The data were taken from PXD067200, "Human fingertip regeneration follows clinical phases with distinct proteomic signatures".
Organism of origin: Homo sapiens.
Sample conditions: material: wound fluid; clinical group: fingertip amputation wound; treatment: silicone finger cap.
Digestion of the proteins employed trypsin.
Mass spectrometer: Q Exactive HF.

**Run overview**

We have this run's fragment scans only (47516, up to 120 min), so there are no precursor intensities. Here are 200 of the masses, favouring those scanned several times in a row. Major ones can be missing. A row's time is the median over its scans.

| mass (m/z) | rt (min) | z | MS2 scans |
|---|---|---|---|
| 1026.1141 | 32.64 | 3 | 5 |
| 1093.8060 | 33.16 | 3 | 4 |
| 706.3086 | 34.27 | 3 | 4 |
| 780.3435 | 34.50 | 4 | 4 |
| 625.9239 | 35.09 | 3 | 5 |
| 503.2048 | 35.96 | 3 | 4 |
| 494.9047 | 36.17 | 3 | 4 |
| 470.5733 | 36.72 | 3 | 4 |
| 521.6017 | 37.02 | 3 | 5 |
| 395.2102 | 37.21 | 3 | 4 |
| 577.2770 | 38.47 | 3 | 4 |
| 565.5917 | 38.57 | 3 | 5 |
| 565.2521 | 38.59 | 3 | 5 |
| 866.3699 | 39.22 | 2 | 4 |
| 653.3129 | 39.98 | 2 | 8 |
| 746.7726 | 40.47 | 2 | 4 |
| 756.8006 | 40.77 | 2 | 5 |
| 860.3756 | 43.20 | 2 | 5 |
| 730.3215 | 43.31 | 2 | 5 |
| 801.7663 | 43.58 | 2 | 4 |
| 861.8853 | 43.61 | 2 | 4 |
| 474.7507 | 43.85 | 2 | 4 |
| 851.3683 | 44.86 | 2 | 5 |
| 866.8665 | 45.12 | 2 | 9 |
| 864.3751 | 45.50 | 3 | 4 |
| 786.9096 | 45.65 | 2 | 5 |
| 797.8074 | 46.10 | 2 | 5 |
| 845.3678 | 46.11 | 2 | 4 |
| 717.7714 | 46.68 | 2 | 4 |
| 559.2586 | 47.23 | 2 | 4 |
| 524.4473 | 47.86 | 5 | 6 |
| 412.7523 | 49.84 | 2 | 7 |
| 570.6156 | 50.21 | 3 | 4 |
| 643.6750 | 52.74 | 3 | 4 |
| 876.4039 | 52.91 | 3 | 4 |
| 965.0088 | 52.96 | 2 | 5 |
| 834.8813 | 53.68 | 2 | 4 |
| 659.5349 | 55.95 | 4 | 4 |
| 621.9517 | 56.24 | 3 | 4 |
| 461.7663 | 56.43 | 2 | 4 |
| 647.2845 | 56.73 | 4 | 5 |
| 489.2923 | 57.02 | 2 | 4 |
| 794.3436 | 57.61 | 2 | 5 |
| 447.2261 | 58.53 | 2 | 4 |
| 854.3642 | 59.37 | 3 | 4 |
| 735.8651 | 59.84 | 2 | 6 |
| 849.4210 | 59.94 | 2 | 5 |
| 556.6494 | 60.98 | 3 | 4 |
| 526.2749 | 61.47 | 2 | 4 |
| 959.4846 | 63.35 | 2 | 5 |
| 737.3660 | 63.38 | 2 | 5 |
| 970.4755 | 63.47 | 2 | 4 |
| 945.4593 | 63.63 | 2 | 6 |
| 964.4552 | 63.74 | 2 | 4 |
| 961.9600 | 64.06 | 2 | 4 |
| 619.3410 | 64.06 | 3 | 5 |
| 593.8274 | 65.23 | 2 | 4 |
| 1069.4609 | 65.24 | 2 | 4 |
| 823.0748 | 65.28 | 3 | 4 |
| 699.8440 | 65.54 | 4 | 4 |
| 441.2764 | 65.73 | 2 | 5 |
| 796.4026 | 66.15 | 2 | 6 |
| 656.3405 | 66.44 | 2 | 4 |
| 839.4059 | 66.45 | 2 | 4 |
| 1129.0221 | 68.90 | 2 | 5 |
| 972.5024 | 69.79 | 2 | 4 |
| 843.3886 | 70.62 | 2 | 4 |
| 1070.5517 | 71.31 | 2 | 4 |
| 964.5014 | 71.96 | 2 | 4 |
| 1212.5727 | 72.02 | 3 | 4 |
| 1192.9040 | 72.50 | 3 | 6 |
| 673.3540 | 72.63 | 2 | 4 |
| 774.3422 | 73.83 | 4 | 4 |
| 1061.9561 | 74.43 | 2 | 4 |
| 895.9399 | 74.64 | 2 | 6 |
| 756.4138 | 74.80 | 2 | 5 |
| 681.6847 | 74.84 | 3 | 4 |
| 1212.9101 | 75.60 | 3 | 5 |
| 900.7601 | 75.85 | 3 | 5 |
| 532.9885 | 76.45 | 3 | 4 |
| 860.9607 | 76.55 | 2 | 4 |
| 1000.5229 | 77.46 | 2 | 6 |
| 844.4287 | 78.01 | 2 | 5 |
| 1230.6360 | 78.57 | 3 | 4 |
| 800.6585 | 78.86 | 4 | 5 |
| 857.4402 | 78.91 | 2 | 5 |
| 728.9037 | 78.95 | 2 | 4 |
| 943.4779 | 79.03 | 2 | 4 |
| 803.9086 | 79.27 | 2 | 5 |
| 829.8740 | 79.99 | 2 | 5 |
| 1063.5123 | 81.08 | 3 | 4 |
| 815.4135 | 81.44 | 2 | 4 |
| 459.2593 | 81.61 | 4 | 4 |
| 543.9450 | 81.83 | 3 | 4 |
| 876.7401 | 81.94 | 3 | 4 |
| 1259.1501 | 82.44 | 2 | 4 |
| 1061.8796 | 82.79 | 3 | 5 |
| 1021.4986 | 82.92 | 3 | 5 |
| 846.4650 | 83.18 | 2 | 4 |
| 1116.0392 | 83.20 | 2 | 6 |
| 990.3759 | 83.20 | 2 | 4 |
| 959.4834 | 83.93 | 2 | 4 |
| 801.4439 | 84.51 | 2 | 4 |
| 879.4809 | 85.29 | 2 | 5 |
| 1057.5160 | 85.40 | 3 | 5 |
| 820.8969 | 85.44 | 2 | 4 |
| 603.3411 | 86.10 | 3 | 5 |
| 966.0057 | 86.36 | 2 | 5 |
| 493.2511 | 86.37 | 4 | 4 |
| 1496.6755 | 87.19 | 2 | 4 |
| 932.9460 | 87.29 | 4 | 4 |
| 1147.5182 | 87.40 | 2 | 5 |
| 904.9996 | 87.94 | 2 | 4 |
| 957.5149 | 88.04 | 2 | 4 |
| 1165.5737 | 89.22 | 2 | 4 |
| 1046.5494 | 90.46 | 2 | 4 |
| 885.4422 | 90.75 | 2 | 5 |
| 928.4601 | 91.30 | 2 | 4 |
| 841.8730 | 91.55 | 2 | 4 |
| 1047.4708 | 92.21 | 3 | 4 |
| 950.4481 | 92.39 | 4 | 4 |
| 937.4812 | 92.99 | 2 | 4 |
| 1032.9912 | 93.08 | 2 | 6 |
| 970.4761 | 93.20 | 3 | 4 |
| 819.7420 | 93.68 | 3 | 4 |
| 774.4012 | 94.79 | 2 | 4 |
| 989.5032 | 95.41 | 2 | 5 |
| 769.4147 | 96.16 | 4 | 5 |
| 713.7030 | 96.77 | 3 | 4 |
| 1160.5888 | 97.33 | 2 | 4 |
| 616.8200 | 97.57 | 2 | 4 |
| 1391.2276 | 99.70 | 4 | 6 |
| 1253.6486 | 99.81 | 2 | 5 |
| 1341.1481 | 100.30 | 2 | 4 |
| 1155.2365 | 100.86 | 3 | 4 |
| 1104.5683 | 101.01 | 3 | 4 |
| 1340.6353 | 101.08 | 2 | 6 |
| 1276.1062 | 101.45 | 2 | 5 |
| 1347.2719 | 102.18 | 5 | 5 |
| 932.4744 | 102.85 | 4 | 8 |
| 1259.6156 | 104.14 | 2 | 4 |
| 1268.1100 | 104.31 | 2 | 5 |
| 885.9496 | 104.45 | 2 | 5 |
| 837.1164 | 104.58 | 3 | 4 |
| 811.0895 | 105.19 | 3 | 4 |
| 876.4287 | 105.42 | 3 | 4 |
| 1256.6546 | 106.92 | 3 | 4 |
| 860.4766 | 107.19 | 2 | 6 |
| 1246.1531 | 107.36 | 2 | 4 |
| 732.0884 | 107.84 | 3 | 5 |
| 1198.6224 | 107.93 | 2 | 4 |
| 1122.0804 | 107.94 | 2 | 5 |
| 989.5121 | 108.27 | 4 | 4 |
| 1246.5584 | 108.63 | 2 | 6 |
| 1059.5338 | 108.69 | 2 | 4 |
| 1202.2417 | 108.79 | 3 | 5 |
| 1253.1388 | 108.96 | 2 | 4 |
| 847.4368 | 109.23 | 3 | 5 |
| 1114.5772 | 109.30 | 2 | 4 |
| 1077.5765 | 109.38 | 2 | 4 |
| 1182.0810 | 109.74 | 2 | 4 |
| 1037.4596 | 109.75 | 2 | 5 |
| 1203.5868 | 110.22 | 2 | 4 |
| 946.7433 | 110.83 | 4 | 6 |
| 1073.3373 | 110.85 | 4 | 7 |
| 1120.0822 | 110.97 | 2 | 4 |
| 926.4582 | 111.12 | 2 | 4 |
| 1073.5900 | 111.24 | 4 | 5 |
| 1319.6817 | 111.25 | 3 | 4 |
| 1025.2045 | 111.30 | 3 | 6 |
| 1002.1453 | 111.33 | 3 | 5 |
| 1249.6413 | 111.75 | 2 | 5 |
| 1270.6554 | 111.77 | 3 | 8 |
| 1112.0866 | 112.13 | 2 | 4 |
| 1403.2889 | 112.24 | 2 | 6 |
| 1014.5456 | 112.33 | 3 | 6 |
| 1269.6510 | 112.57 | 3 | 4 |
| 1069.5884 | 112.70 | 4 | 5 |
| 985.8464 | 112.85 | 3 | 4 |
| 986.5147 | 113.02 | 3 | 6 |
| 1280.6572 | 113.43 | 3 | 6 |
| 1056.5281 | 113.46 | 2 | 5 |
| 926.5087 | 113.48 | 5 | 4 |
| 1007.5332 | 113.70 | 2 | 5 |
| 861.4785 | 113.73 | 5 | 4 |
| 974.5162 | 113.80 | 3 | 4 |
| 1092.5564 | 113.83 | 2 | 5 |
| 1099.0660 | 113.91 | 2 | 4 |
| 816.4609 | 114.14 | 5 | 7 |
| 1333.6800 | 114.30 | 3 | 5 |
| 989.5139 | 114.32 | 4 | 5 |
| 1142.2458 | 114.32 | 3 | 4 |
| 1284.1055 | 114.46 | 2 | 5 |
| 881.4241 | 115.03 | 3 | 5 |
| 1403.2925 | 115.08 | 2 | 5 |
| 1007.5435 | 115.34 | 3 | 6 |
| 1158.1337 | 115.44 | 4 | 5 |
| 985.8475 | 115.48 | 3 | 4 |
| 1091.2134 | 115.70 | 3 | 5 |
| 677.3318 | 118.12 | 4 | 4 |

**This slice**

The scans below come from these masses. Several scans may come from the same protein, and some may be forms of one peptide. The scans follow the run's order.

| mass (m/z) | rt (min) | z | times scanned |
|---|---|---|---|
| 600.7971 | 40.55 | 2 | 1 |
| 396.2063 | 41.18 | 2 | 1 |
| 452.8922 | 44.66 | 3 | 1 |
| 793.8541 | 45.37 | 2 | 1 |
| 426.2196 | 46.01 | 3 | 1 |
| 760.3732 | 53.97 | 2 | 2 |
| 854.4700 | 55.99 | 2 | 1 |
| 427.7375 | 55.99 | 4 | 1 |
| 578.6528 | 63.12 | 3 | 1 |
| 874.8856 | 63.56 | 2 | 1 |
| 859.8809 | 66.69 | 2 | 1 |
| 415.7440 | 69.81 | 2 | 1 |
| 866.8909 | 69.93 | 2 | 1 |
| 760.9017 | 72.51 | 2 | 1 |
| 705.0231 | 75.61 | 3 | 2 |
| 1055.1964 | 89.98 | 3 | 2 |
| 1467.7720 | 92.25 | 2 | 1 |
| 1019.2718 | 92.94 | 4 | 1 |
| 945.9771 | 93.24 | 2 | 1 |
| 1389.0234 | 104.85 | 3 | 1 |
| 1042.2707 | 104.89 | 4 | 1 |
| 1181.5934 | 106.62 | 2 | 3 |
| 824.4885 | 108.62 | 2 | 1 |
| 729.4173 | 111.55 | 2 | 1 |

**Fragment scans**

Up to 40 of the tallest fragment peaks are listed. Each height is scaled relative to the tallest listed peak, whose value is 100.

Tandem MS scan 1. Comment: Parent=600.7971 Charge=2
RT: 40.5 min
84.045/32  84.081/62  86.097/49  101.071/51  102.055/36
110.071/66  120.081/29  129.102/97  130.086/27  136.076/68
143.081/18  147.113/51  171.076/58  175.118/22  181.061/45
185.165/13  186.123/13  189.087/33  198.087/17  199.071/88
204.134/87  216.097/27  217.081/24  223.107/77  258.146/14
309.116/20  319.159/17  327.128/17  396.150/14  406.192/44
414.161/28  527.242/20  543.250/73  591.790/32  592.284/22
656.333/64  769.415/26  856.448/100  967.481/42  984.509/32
Fragment assignments: 147.11 y1 +K | 204.13 y2 +G | 319.16 y3 +D | 406.19 y4 +S | 543.25 y5 +H | 656.33 y6 +L | 769.42 y7 +L | 856.45 y8 +S | 984.51 y9 +Q | 217.08 b2 +[Acetyl]-SS | 129.10 y1-H2O | 130.09 y1-NH3 | 186.12 y2-H2O | 967.48 y9-NH3 | 199.07 b2-H2O | 327.13 b3-H2O | 414.16 b4-H2O | 527.24 b5-H2O | 102.06 a1 | 189.09 a2 | 591.79 parent-H2O++ | 592.28 parent-NH3++ | 198.09 int. SQ-H2O | 216.10 int. SQ | 84.05 immonium Q-NH3 | 84.08 immonium K-NH3 | 86.10 immonium L/I | 101.07 immonium Q | 110.07 immonium H
ID: [Acetyl]-SSQSLLHSDGK (confidence 80%)

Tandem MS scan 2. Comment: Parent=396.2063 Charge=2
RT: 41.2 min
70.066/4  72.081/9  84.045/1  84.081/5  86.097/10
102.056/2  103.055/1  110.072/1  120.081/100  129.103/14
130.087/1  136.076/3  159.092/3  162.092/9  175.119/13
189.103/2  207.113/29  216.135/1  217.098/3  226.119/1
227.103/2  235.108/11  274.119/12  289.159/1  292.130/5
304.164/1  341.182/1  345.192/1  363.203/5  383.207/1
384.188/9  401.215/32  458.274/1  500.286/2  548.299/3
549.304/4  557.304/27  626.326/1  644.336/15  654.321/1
Fragment assignments: nothing assigned
ID: unassigned

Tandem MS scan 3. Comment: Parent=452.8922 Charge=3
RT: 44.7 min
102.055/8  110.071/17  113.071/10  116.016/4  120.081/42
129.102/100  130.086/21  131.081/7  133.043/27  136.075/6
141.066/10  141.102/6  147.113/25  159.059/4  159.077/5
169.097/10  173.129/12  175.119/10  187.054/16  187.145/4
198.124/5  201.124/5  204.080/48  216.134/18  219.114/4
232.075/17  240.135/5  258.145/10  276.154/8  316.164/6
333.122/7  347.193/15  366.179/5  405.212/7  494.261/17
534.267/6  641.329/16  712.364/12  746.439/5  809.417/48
Fragment assignments: 147.11 y1 +K | 276.15 y2 +E | 347.19 y3 +A | 494.26 y4 +F | 641.33 y5 +F | 712.36 y6 +A | 809.42 y7 +P | 405.21 y7++ | 232.08 b2 +C[Carbamidomethyl]A | 333.12 b3 +T | 129.10 y1-H2O | 130.09 y1-NH3 | 258.15 y2-H2O | 133.04 a1 | 204.08 a2 | 141.10 int. PA-CO | 169.10 int. PA | 198.12 int. SK-H2O | 216.13 int. SK | 219.11 int. AF | 316.16 int. PAF | 366.18 int. AFF | 534.27 int. PAFFA | 102.06 immonium E | 120.08 immonium F
ID: C[Carbamidomethyl]ATSKPAFFAEK (confidence 99%)

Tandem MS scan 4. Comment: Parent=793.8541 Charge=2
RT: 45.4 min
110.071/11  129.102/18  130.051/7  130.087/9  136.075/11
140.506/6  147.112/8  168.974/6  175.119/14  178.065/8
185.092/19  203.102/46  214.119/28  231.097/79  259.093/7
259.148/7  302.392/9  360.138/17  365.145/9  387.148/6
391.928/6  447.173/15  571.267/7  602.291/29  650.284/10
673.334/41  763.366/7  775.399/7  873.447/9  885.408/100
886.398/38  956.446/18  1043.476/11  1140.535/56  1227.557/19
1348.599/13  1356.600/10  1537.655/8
Fragment assignments: 147.11 y1 +K | 602.29 y5 | 673.33 y6 +A | 885.41 y8 +PD | 956.45 y9 +A | 1043.48 y10 +S | 1140.54 y11 +P | 1227.56 y12 +S | 1356.60 y13 +E | 231.10 b2 +TE | 360.14 b3 +E | 447.17 b4 +S | 129.10 y1-H2O | 130.09 y1-NH3 | 203.10 a2 | 185.09 int. SP | 259.09 int. EE
ID: TEESPSAPDAPTC[Carbamidomethyl]PK (confidence 99%)

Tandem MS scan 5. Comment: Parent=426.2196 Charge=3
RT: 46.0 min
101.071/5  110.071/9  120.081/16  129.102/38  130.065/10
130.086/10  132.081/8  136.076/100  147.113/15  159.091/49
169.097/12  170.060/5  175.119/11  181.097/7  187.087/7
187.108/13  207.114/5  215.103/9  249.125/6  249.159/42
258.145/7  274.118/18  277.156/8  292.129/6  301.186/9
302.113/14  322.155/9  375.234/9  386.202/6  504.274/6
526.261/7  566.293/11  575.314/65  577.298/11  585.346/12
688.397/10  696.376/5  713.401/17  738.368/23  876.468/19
Fragment assignments: 147.11 y1 +K | 301.19 y3 +PG | 585.35 y5 +QR | 713.40 y6 +Q | 876.47 y7 +Y | 215.10 b2 +VD | 129.10 y1-H2O | 130.09 y1-NH3 | 696.38 y6-NH3 | 187.11 a2 | 101.07 immonium Q | 136.08 immonium Y | 159.09 immonium W
ID: VDWYQQRPGK (confidence 99%)

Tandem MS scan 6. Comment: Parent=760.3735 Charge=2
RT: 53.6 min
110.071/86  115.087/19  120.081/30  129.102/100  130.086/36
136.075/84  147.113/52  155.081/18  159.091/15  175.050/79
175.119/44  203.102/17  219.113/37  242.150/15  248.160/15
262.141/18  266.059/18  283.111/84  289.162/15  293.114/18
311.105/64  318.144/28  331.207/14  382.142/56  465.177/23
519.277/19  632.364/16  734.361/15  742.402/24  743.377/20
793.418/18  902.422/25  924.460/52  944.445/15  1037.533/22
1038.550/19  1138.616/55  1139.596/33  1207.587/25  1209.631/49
Fragment assignments: 147.11 y1 +K | 262.14 y2 +D | 519.28 y4 +KE | 632.36 y5 +L | 924.46 y7 +YE | 1037.53 y8 +I | 1138.62 y9 +T | 1209.63 y10 +A | 311.11 b2 +M[Oxidation]Y | 382.14 b3 +A | 129.10 y1-H2O | 130.09 y1-NH3 | 318.14 b3-CH4SO | 465.18 b4-H2O | 283.11 a2 | 293.11 int. YE | 136.08 immonium Y
ID: M[Oxidation]YATIYELKEDK (confidence 99%)

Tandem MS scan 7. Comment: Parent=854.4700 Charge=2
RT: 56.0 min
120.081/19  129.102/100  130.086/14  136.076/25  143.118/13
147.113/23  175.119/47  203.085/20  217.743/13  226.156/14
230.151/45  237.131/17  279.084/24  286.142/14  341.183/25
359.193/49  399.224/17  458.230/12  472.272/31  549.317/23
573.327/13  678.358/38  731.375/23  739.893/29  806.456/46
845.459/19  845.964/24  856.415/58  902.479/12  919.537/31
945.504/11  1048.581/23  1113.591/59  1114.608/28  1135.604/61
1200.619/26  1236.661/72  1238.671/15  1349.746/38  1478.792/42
Fragment assignments: 175.12 y1 +R | 549.32 y4 +NFI | 678.36 y5 +E | 806.46 y6 +K | 919.54 y7 +L | 1048.58 y8 +E | 1135.60 y9 +S | 1236.66 y10 +T | 1349.75 y11 +L | 1478.79 y12 +E | 739.89 y12++ | 230.15 b2 +TK | 359.19 b3 +E | 472.27 b4 +L | 573.33 b5 +T | 902.48 b8 +SEL | 731.38 y12-NH3++ | 341.18 b3-H2O | 845.46 parent-H2O++ | 845.96 parent-NH3++ | 120.08 immonium F
ID: TKELTSELKENFIR (confidence 99%)

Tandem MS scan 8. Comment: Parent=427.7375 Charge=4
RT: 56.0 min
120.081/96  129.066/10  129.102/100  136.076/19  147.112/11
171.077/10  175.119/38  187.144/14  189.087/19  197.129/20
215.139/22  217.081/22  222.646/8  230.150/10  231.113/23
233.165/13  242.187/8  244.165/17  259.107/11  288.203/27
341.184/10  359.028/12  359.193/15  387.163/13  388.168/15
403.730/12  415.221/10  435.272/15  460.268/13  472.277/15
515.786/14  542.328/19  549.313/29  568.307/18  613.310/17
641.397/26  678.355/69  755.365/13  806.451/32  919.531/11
Same neutral mass as scan 7, in a different charge state and at about the same time. The peaks in common include scan 7's b2, b3, b4, y1, y4, y5, y6 and y7.
Fragment assignments: 175.12 y1 +R | 288.20 y2 +I | 435.27 y3 +F | 549.31 y4 +N | 678.36 y5 +E | 806.45 y6 +K | 403.73 y6++ | 919.53 y7 +L | 460.27 y7++ | 568.31 y9++ +SE | 230.15 b2 +TK | 359.19 b3 +E | 472.28 b4 +L | 515.79 b9++ | 341.18 b3-H2O | 171.08 int. TS-H2O | 187.14 int. LT-CO | 189.09 int. TS | 197.13 int. LT-H2O | 215.14 int. LT | 217.08 int. SE | 242.19 int. LK | 120.08 immonium F
ID: TKELTSELKENFIR (confidence 99%)

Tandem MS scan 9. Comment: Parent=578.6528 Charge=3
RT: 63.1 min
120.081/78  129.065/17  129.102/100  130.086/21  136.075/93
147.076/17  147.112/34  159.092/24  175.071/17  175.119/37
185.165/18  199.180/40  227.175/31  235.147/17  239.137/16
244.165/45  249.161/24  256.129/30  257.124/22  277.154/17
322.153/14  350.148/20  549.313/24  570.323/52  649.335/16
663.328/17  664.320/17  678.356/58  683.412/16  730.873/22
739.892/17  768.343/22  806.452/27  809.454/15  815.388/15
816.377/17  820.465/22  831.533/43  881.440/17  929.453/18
Fragment assignments: 175.12 y1 +R | 549.31 y4 +NFI | 678.36 y5 +E | 806.45 y6 +K | 739.89 y12++ | 239.14 b2-NH3 | 120.08 immonium F
ID: [Delta:H(2)C(2)]-TKELTSELKENFIR (confidence 35%)

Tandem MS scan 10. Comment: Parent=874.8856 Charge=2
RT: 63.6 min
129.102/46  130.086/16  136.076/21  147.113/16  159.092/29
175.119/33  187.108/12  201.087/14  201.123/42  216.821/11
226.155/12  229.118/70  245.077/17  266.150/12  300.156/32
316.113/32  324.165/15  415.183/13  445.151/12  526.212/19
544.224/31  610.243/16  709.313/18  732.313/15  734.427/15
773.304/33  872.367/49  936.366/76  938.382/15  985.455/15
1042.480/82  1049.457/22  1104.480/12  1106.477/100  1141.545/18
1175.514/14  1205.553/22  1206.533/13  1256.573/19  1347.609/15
Fragment assignments: 175.12 y1 +R | 1049.46 y7 | 1106.48 y8 +G | 1205.55 y9 +V | 229.12 b2 +VE | 300.16 b3 +A | 544.22 b5 +ED | 985.46 y7-CH4SO | 1042.48 y8-CH4SO | 1141.55 y9-CH4SO | 1256.57 y10-CH4SO | 526.21 b5-H2O | 201.12 a2 | 316.11 int. AED | 415.18 int. AEDV | 136.08 immonium Y
ID: VEAEDVGVYYC[Propionamide]M[Oxidation]QR (confidence 35%)

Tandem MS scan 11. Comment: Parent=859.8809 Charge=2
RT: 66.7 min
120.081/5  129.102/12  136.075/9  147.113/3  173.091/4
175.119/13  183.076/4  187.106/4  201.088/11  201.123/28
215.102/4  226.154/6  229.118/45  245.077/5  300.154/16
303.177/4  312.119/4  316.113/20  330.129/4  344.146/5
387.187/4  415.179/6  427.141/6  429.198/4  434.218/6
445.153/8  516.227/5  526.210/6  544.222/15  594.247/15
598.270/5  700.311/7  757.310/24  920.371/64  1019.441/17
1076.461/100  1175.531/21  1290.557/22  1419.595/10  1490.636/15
Fragment assignments: 175.12 y1 +R | 303.18 y2 +Q | 434.22 y3 +M | 594.25 y4 +C[Carbamidomethyl] | 757.31 y5 +Y | 920.37 y6 +Y | 1019.44 y7 +V | 1076.46 y8 +G | 1175.53 y9 +V | 1290.56 y10 +D | 1419.60 y11 +E | 1490.64 y12 +A | 229.12 b2 +VE | 300.15 b3 +A | 429.20 b4 +E | 544.22 b5 +D | 700.31 b7 +VG | 526.21 b5-H2O | 201.12 a2 | 516.23 a5 | 173.09 int. EA-CO | 183.08 int. EA-H2O | 187.11 int. DV-CO | 201.09 int. EA | 215.10 int. DV | 245.08 int. ED | 312.12 int. EAE-H2O | 316.11 int. AED | 330.13 int. EAE | 344.15 int. EDV | 415.18 int. AEDV | 445.15 int. EAED | 136.08 immonium Y
ID: VEAEDVGVYYC[Carbamidomethyl]MQR (confidence 99%)

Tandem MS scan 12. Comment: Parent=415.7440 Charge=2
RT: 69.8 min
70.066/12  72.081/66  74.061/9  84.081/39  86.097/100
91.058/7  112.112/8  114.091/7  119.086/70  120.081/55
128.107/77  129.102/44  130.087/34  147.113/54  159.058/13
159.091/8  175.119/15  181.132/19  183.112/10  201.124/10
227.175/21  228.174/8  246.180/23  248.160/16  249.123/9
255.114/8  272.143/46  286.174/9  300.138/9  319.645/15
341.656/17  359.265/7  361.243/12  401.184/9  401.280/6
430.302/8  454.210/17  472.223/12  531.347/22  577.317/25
Fragment assignments: 147.11 y1 +K | 246.18 y2 +V | 359.27 y3 +I | 430.30 y4 +A | 531.35 y5 +T | 300.14 b2 +[Delta:H(2)C(2)]-C[Carbamidomethyl]L | 401.18 b3 +T | 472.22 b4 +A | 129.10 y1-H2O | 130.09 y1-NH3 | 454.21 b4-H2O | 159.06 a1 | 272.14 a2 | 286.17 int. LTA | 72.08 immonium V | 74.06 immonium T | 84.08 immonium K-NH3 | 86.10 immonium L/I
ID: [Delta:H(2)C(2)]-C[Carbamidomethyl]LTAIVK (confidence 90%)

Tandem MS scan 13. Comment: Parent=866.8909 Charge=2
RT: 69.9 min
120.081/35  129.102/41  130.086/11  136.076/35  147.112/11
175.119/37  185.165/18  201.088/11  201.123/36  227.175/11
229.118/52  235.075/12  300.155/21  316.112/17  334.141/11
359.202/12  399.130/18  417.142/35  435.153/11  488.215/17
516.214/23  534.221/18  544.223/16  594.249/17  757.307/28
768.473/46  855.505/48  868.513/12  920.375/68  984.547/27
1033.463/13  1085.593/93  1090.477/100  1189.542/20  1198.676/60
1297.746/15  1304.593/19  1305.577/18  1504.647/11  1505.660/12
Fragment assignments: nothing assigned
ID: unassigned

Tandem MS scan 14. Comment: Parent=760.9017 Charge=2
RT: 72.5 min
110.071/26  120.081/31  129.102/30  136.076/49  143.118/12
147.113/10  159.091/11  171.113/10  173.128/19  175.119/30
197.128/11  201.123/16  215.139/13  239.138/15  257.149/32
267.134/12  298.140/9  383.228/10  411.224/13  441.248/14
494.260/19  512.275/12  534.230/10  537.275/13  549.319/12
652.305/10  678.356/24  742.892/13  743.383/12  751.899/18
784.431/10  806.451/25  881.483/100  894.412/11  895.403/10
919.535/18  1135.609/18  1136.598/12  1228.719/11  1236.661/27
Against scan 8, the neutral mass is about 187.13 Da lighter. Shared peaks include that scan's y1, y4, y5, y6 and y7.
Fragment assignments: 175.12 y1 +R | 549.32 y4 +NFI | 678.36 y5 +E | 806.45 y6 +K | 919.54 y7 +L | 1135.61 y9 +SE | 1236.66 y10 +T | 267.13 b2-H2O | 257.15 a2 | 751.90 parent-H2O++ | 120.08 immonium F
ID: [Acetyl]-ELTSELKENFIR (confidence 75%)

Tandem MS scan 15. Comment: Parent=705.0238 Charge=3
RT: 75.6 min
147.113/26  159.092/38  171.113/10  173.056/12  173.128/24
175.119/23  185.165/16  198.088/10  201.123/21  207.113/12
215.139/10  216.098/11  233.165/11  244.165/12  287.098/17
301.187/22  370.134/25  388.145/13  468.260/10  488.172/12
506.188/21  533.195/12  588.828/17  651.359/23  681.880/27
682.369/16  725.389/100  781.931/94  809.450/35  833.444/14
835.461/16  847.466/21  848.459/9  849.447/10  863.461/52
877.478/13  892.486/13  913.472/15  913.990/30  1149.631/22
Fragment assignments: 175.12 y1 +R | 651.36 y6 | 468.26 y8++ +QR | 588.83 y10++ +LQ | 681.88 y11++ +W | 725.39 y12++ +S | 781.93 y13++ +L | 863.46 y14++ +Y | 913.99 y15++ +T | 173.06 b2 +DG | 287.10 b3 +N | 388.15 b4 +T | 370.13 b4-H2O | 533.20 b5-H2O | 173.13 int. LS-CO | 198.09 int. NT-H2O | 201.12 int. LS | 216.10 int. NT | 159.09 immonium W
ID: DGNTYLSWLQQRPGQPPR (confidence 99%)

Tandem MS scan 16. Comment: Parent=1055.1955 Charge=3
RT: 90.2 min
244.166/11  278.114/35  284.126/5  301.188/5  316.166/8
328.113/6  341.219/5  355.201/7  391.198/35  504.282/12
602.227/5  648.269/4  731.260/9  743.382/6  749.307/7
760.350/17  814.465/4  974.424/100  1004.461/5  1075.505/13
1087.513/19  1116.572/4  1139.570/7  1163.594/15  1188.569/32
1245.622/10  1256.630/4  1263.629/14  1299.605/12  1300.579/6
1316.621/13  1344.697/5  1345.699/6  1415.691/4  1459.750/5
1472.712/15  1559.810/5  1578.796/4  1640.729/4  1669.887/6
Fragment assignments: 244.17 y2 +PK | 648.27 y5 +C[Carbamidomethyl]DE | 749.31 y6 +T | 974.42 y8 +PQ | 1087.51 y9 +L | 1188.57 y10 +T | 1316.62 y11 +Q | 1415.69 y12 +V | 1472.71 y13 +G | 278.11 b2 +YN | 391.20 b3 +I | 504.28 b4 +L | 1116.57 b9 | 1263.63 b10 +F | 1578.80 b13 +PFA | 355.20 y3-H2O | 1299.61 y11-NH3 | 1245.62 b10-H2O | 316.17 int. PFA | 341.22 int. NIL | 602.23 int. PQTC[Carbamidomethyl]D | 760.35 int. PEKEEF
ID: YNILPEKEEFPFALGVQTLPQTC[Carbamidomethyl]DEPK (confidence 99%)

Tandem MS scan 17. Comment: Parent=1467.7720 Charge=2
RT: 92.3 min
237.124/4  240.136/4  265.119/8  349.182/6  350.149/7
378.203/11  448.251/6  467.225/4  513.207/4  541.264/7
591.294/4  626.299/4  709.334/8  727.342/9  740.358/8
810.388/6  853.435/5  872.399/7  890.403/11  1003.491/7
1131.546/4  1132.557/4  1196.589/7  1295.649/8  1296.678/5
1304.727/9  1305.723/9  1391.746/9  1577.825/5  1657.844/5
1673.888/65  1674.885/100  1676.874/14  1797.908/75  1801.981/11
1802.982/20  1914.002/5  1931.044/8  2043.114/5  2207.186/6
Fragment assignments: 349.18 y3 +SSR | 448.25 y4 +V | 740.36 y6 +YE | 853.44 y7 +I | 1304.73 y11 | 1391.75 y12 +S | 1673.89 y15 +PGQ | 1801.98 y16 +K | 2043.11 y18 +LQ | 265.12 b2 +TY | 378.20 b3 +L | 541.26 b4 +Y | 727.34 b5 +W | 890.40 b6 +Y | 1003.49 b7 +L | 1131.55 b8 +Q | 709.33 b5-H2O | 872.40 b6-H2O | 237.12 a2 | 467.23 int. PGQSP | 591.29 int. WYLQ | 626.30 int. YLYW | 1132.56 b8 isotope | 1305.72 y11 isotope | 1674.89 y15 isotope | 1802.98 y16 isotope
ID: TYLYWYLQKPGQSPQLLIYEVSSR isolated at M+2 (confidence 60%) / TYLYWYLQKPGQ[Deamidated]SPQLLIYEVSSR isolated at M+1 (confidence 35%)
The extra dalton could be deamidation or an isotope peak.

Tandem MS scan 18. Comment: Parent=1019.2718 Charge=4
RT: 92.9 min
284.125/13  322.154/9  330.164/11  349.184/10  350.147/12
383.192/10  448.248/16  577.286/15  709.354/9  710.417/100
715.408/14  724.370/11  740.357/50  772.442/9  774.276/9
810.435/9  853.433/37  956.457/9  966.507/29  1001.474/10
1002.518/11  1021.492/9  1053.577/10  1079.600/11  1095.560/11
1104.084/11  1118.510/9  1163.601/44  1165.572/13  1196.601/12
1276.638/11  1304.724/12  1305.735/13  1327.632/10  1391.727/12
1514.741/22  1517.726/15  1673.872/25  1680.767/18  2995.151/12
Fragment assignments: 349.18 y3 +SSR | 448.25 y4 +V | 577.29 y5 +E | 740.36 y6 +Y | 853.43 y7 +I | 966.51 y8 +L | 1079.60 y9 +L | 1304.72 y11 +PQ | 1391.73 y12 +S | 1673.87 y15 +PGQ | 1104.08 y19++ | 1517.73 b14 | 1095.56 y19-NH3++ | 1305.74 y11 isotope
ID: SSQSLLHSDGKTYLYWYLQ[Deamidated]KPGQSPQLLIYEVSSR isolated at M+1 (confidence 80%) / SSQSLLHSDGKTYLYWYLQKPGQSPQLLIYEVSSR isolated at M+2 (confidence 5%)
The extra dalton could be deamidation or an isotope peak.

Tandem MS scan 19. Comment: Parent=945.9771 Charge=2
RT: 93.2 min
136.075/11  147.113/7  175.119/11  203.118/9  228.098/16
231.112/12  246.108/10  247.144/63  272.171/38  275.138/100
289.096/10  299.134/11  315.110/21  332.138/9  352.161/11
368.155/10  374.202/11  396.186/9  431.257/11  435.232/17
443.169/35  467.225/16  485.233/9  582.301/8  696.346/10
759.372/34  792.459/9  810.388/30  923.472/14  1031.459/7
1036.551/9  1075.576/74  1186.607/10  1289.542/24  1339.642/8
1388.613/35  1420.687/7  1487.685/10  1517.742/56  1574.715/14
Fragment assignments: 147.11 y1 +K | 431.26 y4 +GNI | 792.46 y7 +FTL | 1075.58 y10 +PGE | 1420.69 y13 +GC[Carbamidomethyl]Q | 1517.74 y14 +P | 759.37 y14++ | 275.14 b2 +[Delta:H(2)C(2)]-TF | 374.20 b3 +V | 1186.61 y11-NH3 | 247.14 a2 | 289.10 int. C[Carbamidomethyl]Q | 315.11 int. PGC[Carbamidomethyl] | 443.17 int. PGC[Carbamidomethyl]Q
ID: [Delta:H(2)C(2)]-TFVPGC[Carbamidomethyl]QPGEFTLGNIK (confidence 35%)

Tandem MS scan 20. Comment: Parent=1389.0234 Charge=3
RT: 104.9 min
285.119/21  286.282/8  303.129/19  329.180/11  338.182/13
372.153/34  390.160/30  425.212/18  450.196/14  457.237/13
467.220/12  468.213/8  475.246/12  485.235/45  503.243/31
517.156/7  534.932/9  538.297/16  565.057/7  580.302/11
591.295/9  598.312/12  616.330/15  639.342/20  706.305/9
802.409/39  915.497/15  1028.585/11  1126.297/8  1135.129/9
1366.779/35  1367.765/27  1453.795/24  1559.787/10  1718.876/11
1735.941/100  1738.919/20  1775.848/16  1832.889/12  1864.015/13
Fragment assignments: 338.18 y2 +YR | 425.21 y3 +S | 538.30 y4 +L | 639.34 y5 +T | 802.41 y6 +Y | 915.50 y7 +I | 1028.59 y8 +L | 1366.78 y11 +PQL | 1453.80 y12 +S | 1735.94 y15 +PGQ | 1864.02 y16 +K | 303.13 b3 +SSQ | 390.16 b4 +S | 503.24 b5 +L | 616.33 b6 +L | 285.12 b3-H2O | 372.15 b4-H2O | 485.24 b5-H2O | 598.31 b6-H2O | 329.18 int. QSL | 467.22 int. PGQSP | 591.30 int. WYLQ
ID: SSQSLLDSDDGNTYLDWYLQKPGQSPQLLIYTLSYR (confidence 90%)

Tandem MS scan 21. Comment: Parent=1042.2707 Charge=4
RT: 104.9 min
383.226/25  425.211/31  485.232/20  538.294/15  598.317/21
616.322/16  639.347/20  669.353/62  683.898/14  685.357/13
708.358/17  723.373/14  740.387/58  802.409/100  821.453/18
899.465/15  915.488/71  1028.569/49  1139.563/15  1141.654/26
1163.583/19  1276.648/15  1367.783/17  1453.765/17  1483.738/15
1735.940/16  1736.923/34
Fragment assignments: 425.21 y3 +SYR | 538.29 y4 +L | 639.35 y5 +T | 802.41 y6 +Y | 915.49 y7 +I | 1028.57 y8 +L | 1141.65 y9 +L | 683.90 y11++ +PQ | 1735.94 y15 | 616.32 b6 | 1276.65 y21-NH3++ | 485.23 b5-H2O | 598.32 b6-H2O
ID: SSQSLLDSDDGNTYLDWYLQKPGQSPQLLIYTLSYR isolated at M+1 (confidence 85%)

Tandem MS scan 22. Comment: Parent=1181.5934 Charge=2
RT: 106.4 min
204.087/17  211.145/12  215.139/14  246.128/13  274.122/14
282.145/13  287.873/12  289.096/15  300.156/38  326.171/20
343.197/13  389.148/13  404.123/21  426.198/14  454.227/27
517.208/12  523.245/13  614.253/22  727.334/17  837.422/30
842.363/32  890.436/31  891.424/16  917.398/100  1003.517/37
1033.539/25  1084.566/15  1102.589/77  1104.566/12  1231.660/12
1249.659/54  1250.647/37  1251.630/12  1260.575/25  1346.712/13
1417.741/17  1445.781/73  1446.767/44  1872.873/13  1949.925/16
Fragment assignments: 917.40 y8 | 1260.58 y11 +FPV | 1949.93 y17 | 300.16 b3 +[Acetyl]-SLG | 890.44 b8 | 1003.52 b9 +I | 1102.59 b10 +V | 1249.66 b11 +F | 1346.71 b12 +P | 1445.78 b13 +V | 282.15 b3-H2O | 1084.57 b10-H2O | 1231.66 b11-H2O | 215.14 a2 | 211.15 int. LP | 246.13 int. C[Carbamidomethyl]I-CO | 274.12 int. C[Carbamidomethyl]I | 289.10 int. QC[Carbamidomethyl] | 326.17 int. PID | 389.15 int. C[Carbamidomethyl]ID | 404.12 int. DQC[Carbamidomethyl] | 454.23 int. LPEN | 517.21 int. IDQC[Carbamidomethyl]
ID: [Acetyl]-SLGLPENHIVFPVPIDQC[Carbamidomethyl]IDG (confidence 40%)

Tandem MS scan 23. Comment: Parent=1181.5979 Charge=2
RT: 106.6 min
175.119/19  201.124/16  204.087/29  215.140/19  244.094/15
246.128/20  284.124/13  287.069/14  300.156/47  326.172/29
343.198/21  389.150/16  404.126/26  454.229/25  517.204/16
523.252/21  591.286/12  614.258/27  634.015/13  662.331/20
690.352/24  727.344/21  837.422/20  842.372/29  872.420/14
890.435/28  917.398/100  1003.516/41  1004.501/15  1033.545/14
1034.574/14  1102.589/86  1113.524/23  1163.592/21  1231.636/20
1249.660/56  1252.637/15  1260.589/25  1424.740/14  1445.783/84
Fragment assignments: 917.40 y8 | 1113.52 y10 +PV | 1260.59 y11 +F | 300.16 b3 +[Acetyl]-SLG | 890.44 b8 | 1003.52 b9 +I | 1102.59 b10 +V | 1249.66 b11 +F | 1445.78 b13 +PV | 872.42 b8-H2O | 1231.64 b11-H2O | 215.14 a2 | 244.09 int. EN | 326.17 int. PID | 389.15 int. C[Carbamidomethyl]ID | 404.13 int. DQC[Carbamidomethyl] | 454.23 int. LPEN | 517.20 int. IDQC[Carbamidomethyl] | 591.29 int. PENHI | 614.26 int. PIDQC[Carbamidomethyl] | 690.35 int. PENHIV | 727.34 int. PIDQC[Carbamidomethyl]I
ID: [Acetyl]-SLGLPENHIVFPVPIDQC[Carbamidomethyl]IDG (confidence 40%)

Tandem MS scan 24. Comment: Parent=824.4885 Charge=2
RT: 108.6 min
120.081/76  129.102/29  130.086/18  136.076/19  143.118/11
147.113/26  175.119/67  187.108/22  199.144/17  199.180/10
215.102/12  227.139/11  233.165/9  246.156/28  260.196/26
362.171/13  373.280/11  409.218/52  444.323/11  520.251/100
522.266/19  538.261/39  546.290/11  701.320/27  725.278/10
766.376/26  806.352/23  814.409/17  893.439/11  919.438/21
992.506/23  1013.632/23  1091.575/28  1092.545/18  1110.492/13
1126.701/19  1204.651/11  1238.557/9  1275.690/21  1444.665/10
Fragment assignments: 147.11 y1 +K | 260.20 y2 +L | 373.28 y3 +L | 444.32 y4 +A | 1013.63 y9 | 1126.70 y10 +L | 227.14 b2 +[Acetyl]-AL | 522.27 b5 +TGH | 893.44 b8 +LEE | 992.51 b9 +V | 1091.58 b10 +V | 546.29 b10++ | 1204.65 b11 +L | 1275.69 b12 +A | 129.10 y1-H2O | 130.09 y1-NH3 | 199.14 a2 | 409.22 int. LTGH
ID: [Acetyl]-ALTGHLEEVVLALLK (confidence 75%)

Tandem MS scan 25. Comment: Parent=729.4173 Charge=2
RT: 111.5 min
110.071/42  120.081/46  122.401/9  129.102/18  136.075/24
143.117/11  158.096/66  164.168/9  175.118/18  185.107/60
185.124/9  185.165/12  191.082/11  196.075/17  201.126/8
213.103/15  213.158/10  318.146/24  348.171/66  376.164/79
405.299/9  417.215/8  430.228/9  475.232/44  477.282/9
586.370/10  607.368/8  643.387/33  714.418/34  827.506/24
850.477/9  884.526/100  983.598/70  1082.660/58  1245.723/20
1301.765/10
Fragment assignments: 175.12 y1 +R | 586.37 y5 | 643.39 y6 +G | 714.42 y7 +A | 827.51 y8 +L | 884.53 y9 +G | 983.60 y10 +V | 1082.66 y11 +V | 1245.72 y12 +Y | 213.10 b1 +[Delta:H(2)C(2)]-W | 376.16 b2 +Y | 475.23 b3 +V | 185.11 a1 | 348.17 a2 | 136.08 immonium Y
ID: [Delta:H(2)C(2)]-WYVVGLAGNAILR (confidence 75%)

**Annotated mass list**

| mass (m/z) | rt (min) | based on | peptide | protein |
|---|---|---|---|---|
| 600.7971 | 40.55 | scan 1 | [Acetyl]-SSQSLLHSDGK (uncertain) | IGKV2-29 (or a close relative), if the peptide is right |
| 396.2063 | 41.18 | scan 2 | unknown | - |
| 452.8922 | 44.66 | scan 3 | C[Carbamidomethyl]ATSKPAFFAEK | ANXA1 |
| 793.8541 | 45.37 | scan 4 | TEESPSAPDAPTC[Carbamidomethyl]PK | PCOLCE |
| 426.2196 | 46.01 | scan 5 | VDWYQQRPGK | IGLV9-49 |
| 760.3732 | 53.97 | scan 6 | M[Oxidation]YATIYELKEDK | LCN2 |
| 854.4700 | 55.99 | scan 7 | TKELTSELKENFIR | LCN2 |
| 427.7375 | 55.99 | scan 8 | TKELTSELKENFIR | LCN2 |
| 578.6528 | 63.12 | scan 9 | [Delta:H(2)C(2)]-TKELTSELKENFIR (only a guess) | LCN2, if the peptide is right |
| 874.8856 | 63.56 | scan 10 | VEAEDVGVYYC[Propionamide]M[Oxidation]QR (only a guess) | IGKV2-40, if the peptide is right |
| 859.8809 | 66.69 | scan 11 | VEAEDVGVYYC[Carbamidomethyl]MQR | IGKV2-40 |
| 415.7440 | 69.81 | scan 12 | [Delta:H(2)C(2)]-C[Carbamidomethyl]LTAIVK | ANXA1 |
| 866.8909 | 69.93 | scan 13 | unknown | - |
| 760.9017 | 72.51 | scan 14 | [Acetyl]-ELTSELKENFIR (uncertain) | LCN2, if the peptide is right |
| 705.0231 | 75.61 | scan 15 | DGNTYLSWLQQRPGQPPR | IGKV2D-24 (or a close relative) |
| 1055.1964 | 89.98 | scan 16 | YNILPEKEEFPFALGVQTLPQTC[Carbamidomethyl]DEPK | A2M |
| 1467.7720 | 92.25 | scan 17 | TYLYWYLQKPGQSPQLLIYEVSSR isolated at M+2 (uncertain) | IGKV2-29 |
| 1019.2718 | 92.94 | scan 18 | SSQSLLHSDGKTYLYWYLQ[Deamidated]KPGQSPQLLIYEVSSR isolated at M+1 (uncertain) | IGKV2-29 |
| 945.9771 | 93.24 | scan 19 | [Delta:H(2)C(2)]-TFVPGC[Carbamidomethyl]QPGEFTLGNIK (only a guess) | LCN2, if the peptide is right |
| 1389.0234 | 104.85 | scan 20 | SSQSLLDSDDGNTYLDWYLQKPGQSPQLLIYTLSYR | IGKV2-40 |
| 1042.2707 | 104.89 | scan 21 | SSQSLLDSDDGNTYLDWYLQKPGQSPQLLIYTLSYR isolated at M+1 | IGKV2-40 |
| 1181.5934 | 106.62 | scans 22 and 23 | [Acetyl]-SLGLPENHIVFPVPIDQC[Carbamidomethyl]IDG (only a guess) | LCN2, if the peptide is right |
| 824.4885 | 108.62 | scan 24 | [Acetyl]-ALTGHLEEVVLALLK (uncertain) | ANXA1, if the peptide is right |
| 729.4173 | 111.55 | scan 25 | [Delta:H(2)C(2)]-WYVVGLAGNAILR (uncertain) | LCN2, if the peptide is right |

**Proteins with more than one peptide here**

- Scans 3 and 12: 2 peptides of Annexin A1 (ANXA1, P04083). These scans cover residues 263-281 of its 346 residues. Scan 24 may belong here too.
- Scans 6, 7 and 8: 2 peptides of Neutrophil gelatinase-associated lipocalin (LCN2, P80188). These scans cover residues 71-82 and 161-174 of its 198 residues. Scans 9, 14, 19, 22, 23 and 25 may belong here too.
- Scans 11, 20 and 21: 2 peptides of Immunoglobulin kappa variable 2-40 (IGKV2-40, A0A087WW87). These scans cover residues 45-80 and 104-117 of its 121 residues. Scan 10 may belong here too.
- Scans 17 and 18: 2 peptides of Immunoglobulin kappa variable 2-29 (IGKV2-29, A2NJV5). These scans cover residues 45-79 of its 120 residues. Scan 1 may belong here too.